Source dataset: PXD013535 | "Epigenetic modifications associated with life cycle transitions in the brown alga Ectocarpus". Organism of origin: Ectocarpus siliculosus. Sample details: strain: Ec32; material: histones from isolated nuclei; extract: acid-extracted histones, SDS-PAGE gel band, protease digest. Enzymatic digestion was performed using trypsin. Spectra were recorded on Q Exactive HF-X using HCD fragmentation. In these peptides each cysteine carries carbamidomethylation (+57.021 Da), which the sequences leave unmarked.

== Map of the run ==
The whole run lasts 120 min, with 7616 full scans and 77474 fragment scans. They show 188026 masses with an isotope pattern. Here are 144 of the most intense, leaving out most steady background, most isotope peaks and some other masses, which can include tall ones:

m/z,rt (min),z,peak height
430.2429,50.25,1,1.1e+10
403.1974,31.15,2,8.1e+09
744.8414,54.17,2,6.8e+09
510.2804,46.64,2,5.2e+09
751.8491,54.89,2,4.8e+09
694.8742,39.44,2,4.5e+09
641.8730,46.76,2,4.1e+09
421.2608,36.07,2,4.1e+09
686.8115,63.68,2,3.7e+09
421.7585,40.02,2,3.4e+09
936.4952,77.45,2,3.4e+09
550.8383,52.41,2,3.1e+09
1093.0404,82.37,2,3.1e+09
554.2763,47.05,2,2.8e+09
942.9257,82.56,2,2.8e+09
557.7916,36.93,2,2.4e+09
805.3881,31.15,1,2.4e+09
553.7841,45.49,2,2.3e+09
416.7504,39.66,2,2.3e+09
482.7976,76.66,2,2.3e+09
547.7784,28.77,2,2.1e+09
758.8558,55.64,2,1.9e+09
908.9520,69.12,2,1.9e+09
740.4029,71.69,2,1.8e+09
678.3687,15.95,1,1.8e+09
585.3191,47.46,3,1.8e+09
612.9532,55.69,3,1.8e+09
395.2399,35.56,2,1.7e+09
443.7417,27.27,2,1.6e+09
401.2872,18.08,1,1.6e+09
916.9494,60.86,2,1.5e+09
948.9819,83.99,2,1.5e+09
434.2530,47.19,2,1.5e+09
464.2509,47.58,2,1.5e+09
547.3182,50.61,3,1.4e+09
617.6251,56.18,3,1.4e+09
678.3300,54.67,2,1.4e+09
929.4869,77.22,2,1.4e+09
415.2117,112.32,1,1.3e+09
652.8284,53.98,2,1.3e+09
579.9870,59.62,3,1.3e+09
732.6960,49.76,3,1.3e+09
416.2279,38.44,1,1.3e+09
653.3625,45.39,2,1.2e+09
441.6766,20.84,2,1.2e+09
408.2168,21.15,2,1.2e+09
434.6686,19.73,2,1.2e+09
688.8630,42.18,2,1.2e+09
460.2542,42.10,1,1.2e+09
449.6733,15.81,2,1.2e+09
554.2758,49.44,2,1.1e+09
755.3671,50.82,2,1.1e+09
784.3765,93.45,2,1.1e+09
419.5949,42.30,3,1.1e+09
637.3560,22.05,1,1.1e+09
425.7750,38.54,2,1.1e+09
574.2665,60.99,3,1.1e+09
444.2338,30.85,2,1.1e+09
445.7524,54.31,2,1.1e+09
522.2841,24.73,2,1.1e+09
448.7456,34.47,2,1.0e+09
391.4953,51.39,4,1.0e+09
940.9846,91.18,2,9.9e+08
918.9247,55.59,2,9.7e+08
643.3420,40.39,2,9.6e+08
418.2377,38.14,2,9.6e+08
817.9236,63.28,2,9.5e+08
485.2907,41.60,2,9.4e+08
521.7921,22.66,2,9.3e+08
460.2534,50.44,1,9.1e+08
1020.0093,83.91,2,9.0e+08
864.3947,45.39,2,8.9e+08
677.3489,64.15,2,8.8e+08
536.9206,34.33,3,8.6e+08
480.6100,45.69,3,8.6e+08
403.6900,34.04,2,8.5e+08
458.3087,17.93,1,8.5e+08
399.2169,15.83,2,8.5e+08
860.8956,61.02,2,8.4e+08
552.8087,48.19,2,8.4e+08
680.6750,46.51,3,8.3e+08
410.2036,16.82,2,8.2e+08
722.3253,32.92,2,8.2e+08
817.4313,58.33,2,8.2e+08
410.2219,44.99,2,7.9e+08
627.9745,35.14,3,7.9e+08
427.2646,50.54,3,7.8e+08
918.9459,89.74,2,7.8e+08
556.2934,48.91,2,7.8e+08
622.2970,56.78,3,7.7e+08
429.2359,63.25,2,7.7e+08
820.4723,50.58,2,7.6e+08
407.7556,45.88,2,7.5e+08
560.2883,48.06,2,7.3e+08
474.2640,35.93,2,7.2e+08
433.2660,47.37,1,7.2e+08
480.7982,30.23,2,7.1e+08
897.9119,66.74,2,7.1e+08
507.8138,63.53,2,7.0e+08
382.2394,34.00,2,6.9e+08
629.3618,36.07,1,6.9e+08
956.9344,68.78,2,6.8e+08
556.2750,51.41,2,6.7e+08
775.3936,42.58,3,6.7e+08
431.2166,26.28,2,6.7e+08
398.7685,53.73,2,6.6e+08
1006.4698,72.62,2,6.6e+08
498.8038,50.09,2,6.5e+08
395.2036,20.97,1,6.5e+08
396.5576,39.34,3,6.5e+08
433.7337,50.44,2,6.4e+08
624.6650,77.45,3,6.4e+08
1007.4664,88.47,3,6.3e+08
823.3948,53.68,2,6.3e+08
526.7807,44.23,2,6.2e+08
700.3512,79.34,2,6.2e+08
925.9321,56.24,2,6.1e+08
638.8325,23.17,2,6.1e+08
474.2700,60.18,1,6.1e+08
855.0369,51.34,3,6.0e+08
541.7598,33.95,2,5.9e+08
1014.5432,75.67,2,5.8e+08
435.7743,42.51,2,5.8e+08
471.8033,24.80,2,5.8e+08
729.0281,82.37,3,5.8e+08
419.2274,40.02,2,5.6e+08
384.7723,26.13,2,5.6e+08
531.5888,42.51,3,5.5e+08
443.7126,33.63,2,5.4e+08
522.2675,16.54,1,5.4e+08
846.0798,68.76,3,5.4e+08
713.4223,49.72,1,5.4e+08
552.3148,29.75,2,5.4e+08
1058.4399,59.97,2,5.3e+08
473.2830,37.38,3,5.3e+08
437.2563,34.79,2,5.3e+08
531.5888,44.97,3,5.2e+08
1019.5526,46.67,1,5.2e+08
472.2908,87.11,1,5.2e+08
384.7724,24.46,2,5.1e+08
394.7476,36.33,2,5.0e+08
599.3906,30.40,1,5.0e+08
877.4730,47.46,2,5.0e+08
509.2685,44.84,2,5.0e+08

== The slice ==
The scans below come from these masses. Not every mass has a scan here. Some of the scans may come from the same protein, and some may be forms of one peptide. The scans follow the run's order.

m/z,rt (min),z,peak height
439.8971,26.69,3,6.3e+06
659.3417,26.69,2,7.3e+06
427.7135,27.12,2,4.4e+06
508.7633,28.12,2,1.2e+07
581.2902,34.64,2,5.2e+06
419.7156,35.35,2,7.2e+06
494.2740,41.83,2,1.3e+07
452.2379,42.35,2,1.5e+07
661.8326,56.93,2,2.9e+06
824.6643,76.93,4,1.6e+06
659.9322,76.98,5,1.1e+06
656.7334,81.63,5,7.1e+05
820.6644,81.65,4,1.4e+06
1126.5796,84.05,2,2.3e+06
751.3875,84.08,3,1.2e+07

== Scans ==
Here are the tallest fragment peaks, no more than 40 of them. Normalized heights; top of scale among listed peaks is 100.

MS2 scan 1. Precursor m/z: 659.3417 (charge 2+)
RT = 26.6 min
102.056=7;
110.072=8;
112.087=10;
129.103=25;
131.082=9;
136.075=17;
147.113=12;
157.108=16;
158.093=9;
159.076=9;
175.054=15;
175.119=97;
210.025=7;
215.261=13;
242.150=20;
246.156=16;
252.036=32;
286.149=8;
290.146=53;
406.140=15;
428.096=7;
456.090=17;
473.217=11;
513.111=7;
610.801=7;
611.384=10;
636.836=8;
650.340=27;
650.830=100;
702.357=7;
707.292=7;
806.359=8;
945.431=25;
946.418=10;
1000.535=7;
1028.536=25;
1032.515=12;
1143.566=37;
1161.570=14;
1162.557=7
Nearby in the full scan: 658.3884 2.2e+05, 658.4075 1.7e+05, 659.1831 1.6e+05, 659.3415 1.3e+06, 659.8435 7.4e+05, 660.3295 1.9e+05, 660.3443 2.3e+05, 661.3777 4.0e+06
ID: RELIVSNSEDR (prob. 0.99)
Protein: Coatomer subunit alpha (CPC23, D8LL95)
Fragment assignments: parent-NH3 2+ at 650.830, y1 at 175.119, y2 at 290.146, b10 at 1143.566, parent-H2O 2+ at 650.340, b9 at 1028.536, y1-H2O at 157.108, y10 at 1161.570, y9 at 1032.515, b5 at 611.384, imm(R-NH3) at 112.087, y1-NH3 at 158.093, b2 at 286.149, y7 at 806.359, a9 at 1000.535, imm(E) at 102.056, y6 at 707.292

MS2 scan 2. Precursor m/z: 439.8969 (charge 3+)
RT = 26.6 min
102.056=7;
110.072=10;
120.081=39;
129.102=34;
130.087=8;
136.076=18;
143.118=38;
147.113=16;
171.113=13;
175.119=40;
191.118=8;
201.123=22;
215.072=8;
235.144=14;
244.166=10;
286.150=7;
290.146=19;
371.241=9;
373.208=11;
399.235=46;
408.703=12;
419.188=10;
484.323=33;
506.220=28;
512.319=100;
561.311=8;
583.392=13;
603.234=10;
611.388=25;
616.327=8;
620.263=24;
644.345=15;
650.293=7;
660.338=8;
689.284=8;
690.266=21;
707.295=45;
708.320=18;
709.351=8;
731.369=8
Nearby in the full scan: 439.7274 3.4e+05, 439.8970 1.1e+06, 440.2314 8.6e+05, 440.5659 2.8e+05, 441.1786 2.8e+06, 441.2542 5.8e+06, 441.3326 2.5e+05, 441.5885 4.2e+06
The same neutral mass as scan 1, in a different charge state and at about the same time. Recurring here: that scan's b2, b5, y1, y2 and y6.
ID: RELIVSNSEDR (prob. 0.99)
Protein: Coatomer subunit alpha (CPC23, D8LL95)
Fragment assignments: b4 at 512.319, b3 at 399.235, y6 at 707.295, y1 at 175.119, a4 at 484.323, y4 at 506.220, b5 at 611.388, y5 at 620.263, y6-NH3 at 690.266, y2 at 290.146, a5 at 583.392, y5-NH3 at 603.234, y3 at 419.188, a3 at 371.241, y6-H2O at 689.284, b3-H2O 2+ at 191.118, imm(E) at 102.056, b2 at 286.150

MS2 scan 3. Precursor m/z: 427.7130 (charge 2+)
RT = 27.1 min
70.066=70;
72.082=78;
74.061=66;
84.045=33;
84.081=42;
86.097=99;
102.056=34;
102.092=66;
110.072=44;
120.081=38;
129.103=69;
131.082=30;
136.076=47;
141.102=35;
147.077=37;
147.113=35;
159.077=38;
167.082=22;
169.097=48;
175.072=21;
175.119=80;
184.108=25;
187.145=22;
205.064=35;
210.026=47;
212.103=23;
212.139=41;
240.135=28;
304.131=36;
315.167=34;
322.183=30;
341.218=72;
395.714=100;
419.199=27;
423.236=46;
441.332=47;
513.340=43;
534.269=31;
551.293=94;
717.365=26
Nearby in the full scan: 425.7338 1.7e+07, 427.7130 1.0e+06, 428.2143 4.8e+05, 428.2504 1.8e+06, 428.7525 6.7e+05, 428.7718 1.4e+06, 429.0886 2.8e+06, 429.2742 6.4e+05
ID: M[Oxidation]GVQTFR (prob. 0.99)
Protein: Coatomer subunit alpha (CPC23, D8LL95)
Fragment assignments: parent-CH4SO 2+ at 395.714, y4 at 551.293, y1 at 175.119, imm(V) at 72.082, imm(T) at 74.061, y3 at 423.236, imm(F) at 120.081, b3 at 304.131, b2 at 205.064, imm(Q-NH3) at 84.045, y4-NH3 at 534.269, y2 at 322.183, b3-CH4SO at 240.135, parent-NH3 2+ at 419.199

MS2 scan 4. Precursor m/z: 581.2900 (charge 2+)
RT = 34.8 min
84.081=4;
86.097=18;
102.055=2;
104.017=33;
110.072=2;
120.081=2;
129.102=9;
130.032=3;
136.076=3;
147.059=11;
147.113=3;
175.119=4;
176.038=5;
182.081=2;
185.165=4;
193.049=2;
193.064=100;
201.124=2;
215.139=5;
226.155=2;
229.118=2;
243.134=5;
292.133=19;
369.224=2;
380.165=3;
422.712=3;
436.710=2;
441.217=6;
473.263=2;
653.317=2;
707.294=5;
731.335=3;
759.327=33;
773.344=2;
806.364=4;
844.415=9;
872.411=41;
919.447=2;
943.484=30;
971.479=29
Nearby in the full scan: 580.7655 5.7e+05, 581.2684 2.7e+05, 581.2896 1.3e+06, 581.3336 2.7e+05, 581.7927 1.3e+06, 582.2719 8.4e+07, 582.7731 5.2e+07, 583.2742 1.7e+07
Against scan 1, this peptide measures about 156.10 Da lighter. Shared peaks include scan 1's y1, y6 and y7.
ID: ELIVSNSEDR (prob. 0.90)
Protein: Coatomer subunit alpha (CPC23, D8LL95)
Fragment assignments: imm(L/I) at 86.097, a2 at 215.139, b2 at 243.134, y6 at 707.294, y1 at 175.119, y7 at 806.364, a1 at 102.055, y8 at 919.447

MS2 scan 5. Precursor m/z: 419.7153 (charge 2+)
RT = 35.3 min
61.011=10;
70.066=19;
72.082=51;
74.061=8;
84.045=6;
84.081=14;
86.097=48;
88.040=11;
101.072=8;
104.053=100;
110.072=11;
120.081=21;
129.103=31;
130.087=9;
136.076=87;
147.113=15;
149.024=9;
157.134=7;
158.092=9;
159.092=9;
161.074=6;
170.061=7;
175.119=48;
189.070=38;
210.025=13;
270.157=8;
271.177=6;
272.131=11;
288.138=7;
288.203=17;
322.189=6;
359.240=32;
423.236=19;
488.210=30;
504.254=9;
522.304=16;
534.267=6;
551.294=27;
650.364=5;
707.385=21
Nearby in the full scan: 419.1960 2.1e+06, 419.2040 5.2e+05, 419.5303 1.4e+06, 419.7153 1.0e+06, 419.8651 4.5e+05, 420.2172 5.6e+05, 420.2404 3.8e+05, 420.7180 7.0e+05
Compared with scan 3, this peptide measures about 16.00 Da lighter. Recurring here: scan 3's y1, y2, y3 and y4. Moved by the same mass: scan 3's b2 to 189.070, b3 to 288.138.
ID: MGVQTFR (prob. 0.99)
Protein: Coatomer subunit alpha (CPC23, D8LL95)
Fragment assignments: imm(M) at 104.053, imm(V) at 72.082, y1 at 175.119, b2 at 189.070, y4 at 551.294, imm(F) at 120.081, y6 at 707.385, y3 at 423.236, y1-NH3 at 158.092, imm(T) at 74.061, imm(Q) at 101.072, b3 at 288.138, a2 at 161.074, y4-NH3 at 534.267, imm(Q-NH3) at 84.045, y2 at 322.189, y5 at 650.364

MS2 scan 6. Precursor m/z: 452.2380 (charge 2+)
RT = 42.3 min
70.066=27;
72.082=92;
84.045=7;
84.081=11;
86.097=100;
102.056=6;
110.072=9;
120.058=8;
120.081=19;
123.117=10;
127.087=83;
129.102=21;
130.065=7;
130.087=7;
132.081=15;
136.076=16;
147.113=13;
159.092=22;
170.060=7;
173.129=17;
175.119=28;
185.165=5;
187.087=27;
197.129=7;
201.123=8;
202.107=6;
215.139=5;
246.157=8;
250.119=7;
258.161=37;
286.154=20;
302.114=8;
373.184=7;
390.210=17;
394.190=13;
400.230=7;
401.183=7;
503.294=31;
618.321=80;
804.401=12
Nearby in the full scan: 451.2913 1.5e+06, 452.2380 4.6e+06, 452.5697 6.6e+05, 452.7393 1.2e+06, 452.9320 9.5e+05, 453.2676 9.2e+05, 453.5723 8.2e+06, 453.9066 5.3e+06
ID: VWDISQR (prob. 0.99)
Protein: Coatomer subunit alpha (CPC23, D8LL95)
Fragment assignments: imm(L/I) at 86.097, imm(V) at 72.082, y5 at 618.321, a2 at 258.161, y4 at 503.294, y1 at 175.119, imm(W) at 159.092, b2 at 286.154, y3 at 390.210, IS-CO internal at 173.129, y6-NH3 2+ at 394.190, y6 at 804.401, IS internal at 201.123, WD internal at 302.114, a3 at 373.184, imm(Q-NH3) at 84.045, b3 at 401.183

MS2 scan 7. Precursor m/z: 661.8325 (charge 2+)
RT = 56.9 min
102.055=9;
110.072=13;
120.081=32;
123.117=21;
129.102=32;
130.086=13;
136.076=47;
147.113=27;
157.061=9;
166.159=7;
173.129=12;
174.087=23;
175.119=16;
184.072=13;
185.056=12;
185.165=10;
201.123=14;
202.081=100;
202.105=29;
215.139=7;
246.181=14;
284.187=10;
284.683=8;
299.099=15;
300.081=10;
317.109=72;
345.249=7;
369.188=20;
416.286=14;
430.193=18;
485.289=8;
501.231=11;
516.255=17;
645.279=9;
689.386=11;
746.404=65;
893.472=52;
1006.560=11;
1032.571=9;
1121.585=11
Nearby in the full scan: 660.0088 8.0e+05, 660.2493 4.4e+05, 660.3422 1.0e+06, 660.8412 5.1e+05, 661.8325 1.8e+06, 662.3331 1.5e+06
ID: NSDLFGGTDAVVK (prob. 0.99)
Protein: Coatomer subunit alpha (CPC23, D8LL95)
Fragment assignments: b2 at 202.081, b3 at 317.109, y8 at 746.404, y9 at 893.472, y1-H2O at 129.102, imm(F) at 120.081, y1 at 147.113, a2 at 174.087, b4 at 430.193, b3-H2O at 299.099, y2 at 246.181, y4 at 416.286, b2-H2O at 184.072, y1-NH3 at 130.086, b2-NH3 at 185.056, y10 at 1006.560, y7 at 689.386, y11 at 1121.585, b3-NH3 at 300.081, y3 at 345.249

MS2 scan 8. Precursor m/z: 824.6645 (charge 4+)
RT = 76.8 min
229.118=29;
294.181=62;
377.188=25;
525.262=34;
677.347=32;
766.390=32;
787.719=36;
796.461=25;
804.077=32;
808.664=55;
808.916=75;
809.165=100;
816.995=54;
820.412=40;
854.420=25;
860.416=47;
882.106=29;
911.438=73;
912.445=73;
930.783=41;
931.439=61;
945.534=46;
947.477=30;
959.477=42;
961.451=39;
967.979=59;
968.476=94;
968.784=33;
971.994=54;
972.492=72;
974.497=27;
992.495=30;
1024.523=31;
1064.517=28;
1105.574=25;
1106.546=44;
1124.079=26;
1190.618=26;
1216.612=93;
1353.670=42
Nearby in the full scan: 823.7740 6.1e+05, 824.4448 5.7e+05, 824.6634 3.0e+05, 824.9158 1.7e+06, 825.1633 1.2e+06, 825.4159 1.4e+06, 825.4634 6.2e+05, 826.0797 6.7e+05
ID: ENDRFWILAAHPEQNLLAAGHDSGM[Oxidation]IVFK (prob. 0.90)
Protein: Coatomer subunit alpha (CPC23, D8LL95)
Fragment assignments: parent-CH4SO 4+ 13C2 at 809.165, b26 3+ at 968.476, b10 at 1216.612, parent-CH4SO 4+ 13C at 808.916, y8 at 912.445, b15 2+ at 911.438, y18 2+ 13C at 972.492, y2 at 294.181, b16 2+ at 967.979, parent-CH4SO 4+ at 808.664, y18 2+ at 971.994, y10 at 1106.546, b11 at 1353.670, b16-NH3 2+ at 959.477, b25 3+ at 930.783, parent-NH3 4+ at 820.412, b7 at 961.451, y9 2+ at 525.262, b11 2+ at 677.347, b17 2+ at 1024.523, b20 2+ at 1124.079, b14 2+ at 854.420

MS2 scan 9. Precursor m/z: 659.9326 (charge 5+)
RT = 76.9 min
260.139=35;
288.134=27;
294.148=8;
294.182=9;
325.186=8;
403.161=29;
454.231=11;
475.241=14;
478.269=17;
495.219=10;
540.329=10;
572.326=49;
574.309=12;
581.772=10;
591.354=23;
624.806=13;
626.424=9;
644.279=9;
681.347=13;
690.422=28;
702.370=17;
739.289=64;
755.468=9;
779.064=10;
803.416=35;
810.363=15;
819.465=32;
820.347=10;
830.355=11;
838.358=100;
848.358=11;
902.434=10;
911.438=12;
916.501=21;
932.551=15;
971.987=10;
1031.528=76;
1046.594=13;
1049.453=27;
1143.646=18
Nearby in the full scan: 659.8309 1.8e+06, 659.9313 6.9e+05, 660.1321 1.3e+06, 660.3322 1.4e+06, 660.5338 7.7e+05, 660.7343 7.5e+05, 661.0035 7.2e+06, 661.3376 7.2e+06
The same neutral mass as scan 8, at another charge and at about the same time. Shared peaks include scan 8's b15 2+, y2 and y18 2+.
ID: ENDRFWILAAHPEQNLLAAGHDSGM[Oxidation]IVFK (prob. 0.90)
Protein: Coatomer subunit alpha (CPC23, D8LL95)
Fragment assignments: y12 2+ at 624.806, y13 2+ at 681.347, b15 2+ at 911.438, b6-H2O at 830.355, y18 2+ at 971.987, b15-H2O 2+ at 902.434, y22 3+ at 779.064, b5-H2O at 644.279, y2 at 294.182
Likely also present: TWDLTQVWNR, charge 2, m/z 659.83; its peaks: b2 at 288.134, b3 at 403.161, y3 at 475.241, y4 at 574.309, y5 at 702.370, y6 at 803.416, y7 at 916.501, y8 at 1031.528

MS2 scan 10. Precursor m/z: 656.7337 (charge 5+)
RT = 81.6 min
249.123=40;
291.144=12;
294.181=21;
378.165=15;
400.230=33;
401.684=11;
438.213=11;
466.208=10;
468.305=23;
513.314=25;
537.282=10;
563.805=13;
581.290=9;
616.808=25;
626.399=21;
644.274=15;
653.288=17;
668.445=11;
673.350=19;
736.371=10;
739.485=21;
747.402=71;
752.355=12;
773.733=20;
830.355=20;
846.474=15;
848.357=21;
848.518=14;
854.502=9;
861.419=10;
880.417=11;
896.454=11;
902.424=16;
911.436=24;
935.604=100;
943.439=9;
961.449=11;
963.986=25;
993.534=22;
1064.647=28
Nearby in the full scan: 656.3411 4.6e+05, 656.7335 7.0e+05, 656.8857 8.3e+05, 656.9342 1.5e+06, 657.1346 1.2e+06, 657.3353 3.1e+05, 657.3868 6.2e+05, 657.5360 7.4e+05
Against scan 9, this peptide measures about 15.99 Da lighter. Recurring here: scan 9's b15 2+ and y2. Moved by the same mass, divided by the ion's charge: scan 9's y12 2+ to 616.808, y13 2+ to 673.350, y18 2+ to 963.986, y22 3+ to 773.733.
ID: ENDRFWILAAHPEQNLLAAGHDSGMIVFK (prob. 0.90)
Protein: Coatomer subunit alpha (CPC23, D8LL95)
Fragment assignments: y12 2+ at 616.808, y18 2+ at 963.986, b15 2+ at 911.436, y2 at 294.181, y22 3+ at 773.733, b6-H2O at 830.355, y13 2+ at 673.350, b15-H2O 2+ at 902.424, b5-H2O at 644.274, b7 at 961.449, y8 at 896.454, b7-H2O at 943.439, y11 2+ at 581.290
Likely also present: TFEPVLLLGPAR, charge 2, m/z 656.89; its peaks: b2 at 249.123, b3 at 378.165, y4 at 400.230, y5 at 513.314, y6 at 626.399, y7 at 739.485, y9 at 935.604, y10 at 1064.647

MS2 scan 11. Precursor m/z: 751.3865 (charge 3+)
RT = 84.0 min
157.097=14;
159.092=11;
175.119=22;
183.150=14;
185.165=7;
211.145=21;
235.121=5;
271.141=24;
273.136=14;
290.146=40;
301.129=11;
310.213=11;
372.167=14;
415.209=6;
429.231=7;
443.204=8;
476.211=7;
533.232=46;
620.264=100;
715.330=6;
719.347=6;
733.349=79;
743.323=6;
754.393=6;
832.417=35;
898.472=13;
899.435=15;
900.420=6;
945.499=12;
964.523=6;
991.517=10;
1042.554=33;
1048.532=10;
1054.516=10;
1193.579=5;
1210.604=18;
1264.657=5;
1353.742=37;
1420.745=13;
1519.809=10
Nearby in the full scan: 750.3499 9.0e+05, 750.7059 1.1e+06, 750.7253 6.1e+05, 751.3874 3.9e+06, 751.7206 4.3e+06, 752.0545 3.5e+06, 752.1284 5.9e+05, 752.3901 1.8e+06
ID: GVNWASFHPTLPLVISGADDR (prob. 0.99)
Protein: Coatomer subunit alpha (CPC23, D8LL95)
Fragment assignments: y6 at 620.264, y7 at 733.349, y5 at 533.232, y2 at 290.146, y13 at 1353.742, y8 at 832.417, y10 at 1042.554, b3 at 271.141, y1 at 175.119, LP internal at 211.145, b11 at 1210.604, NW-CO internal at 273.136, b2 at 157.097, LP-CO internal at 183.150, NWA internal at 372.167, y17 2+ at 898.472, b13 at 1420.745, y9 at 945.499, imm(W) at 159.092, PLV internal at 310.213, NW internal at 301.129, y19 2+ at 1048.532, y18 2+ at 991.517, b14 at 1519.809, ASFH internal at 443.204, y4 at 476.211, b11-NH3 at 1193.579, HP internal at 235.121

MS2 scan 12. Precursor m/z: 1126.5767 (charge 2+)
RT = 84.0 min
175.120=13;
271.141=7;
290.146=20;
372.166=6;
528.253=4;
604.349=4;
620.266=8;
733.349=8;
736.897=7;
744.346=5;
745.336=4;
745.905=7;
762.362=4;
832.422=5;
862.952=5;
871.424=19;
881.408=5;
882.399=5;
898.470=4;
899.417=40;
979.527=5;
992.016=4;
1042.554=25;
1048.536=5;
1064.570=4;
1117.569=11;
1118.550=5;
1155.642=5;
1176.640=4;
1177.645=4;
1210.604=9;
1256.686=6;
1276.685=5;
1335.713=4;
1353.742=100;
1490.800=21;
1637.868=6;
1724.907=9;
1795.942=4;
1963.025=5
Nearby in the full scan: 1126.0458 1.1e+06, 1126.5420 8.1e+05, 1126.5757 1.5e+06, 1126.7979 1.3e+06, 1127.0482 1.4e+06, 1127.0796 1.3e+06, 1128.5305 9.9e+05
The same neutral mass as scan 11, in a different charge state and at about the same time. Shared peaks include scan 11's y2, y6, y7, y8, y10, y13, y17 2+ and y19 2+.
ID: GVNWASFHPTLPLVISGADDR (prob. 0.99)
Protein: Coatomer subunit alpha (CPC23, D8LL95)
Fragment assignments: y13 at 1353.742, b8 at 899.417, y10 at 1042.554, y14 at 1490.800, y2 at 290.146, a8 at 871.424, y1 at 175.120, parent-H2O 2+ at 1117.569, y16 at 1724.907, b11 at 1210.604, y6 at 620.266, y7 at 733.349, b3 at 271.141, y14-H2O 2+ at 736.897, y14 2+ at 745.905, NWA internal at 372.166, y12 at 1256.686, y15 at 1637.868, b19 at 1963.025, b7-H2O at 744.346, y19 2+ at 1048.536, y11 at 1155.642, b8-NH3 at 882.399, y8 at 832.422, y16 2+ at 862.952, b8-H2O at 881.408, b7-NH3 at 745.336, b7 at 762.362, y17 at 1795.942, b5 at 528.253, y17 2+ at 898.470

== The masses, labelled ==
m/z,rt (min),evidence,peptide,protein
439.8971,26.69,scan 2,RELIVSNSEDR,CPC23
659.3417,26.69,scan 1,RELIVSNSEDR,CPC23
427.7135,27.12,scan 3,M[Oxidation]GVQTFR,CPC23
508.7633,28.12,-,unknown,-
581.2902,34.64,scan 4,ELIVSNSEDR,CPC23
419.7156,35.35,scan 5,MGVQTFR,CPC23
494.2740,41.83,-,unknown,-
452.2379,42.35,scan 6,VWDISQR,CPC23
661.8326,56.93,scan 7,NSDLFGGTDAVVK,CPC23
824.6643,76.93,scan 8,ENDRFWILAAHPEQNLLAAGHDSGM[Oxidation]IVFK,CPC23
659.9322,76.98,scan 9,ENDRFWILAAHPEQNLLAAGHDSGM[Oxidation]IVFK,CPC23
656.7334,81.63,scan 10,ENDRFWILAAHPEQNLLAAGHDSGMIVFK,CPC23
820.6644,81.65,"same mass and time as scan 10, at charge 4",ENDRFWILAAHPEQNLLAAGHDSGMIVFK,CPC23
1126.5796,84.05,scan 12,GVNWASFHPTLPLVISGADDR,CPC23
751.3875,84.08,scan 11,GVNWASFHPTLPLVISGADDR,CPC23

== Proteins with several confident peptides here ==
- Scans 1, 2, 3, 4, 5, 6, 7, 8, 9, 10, 11 and 12: 7 peptides of Coatomer subunit alpha (CPC23, D8LL95). These scans cover residues 189-201, 210-230, 264-274, 278-291 and 293-321 of its 1258 residues.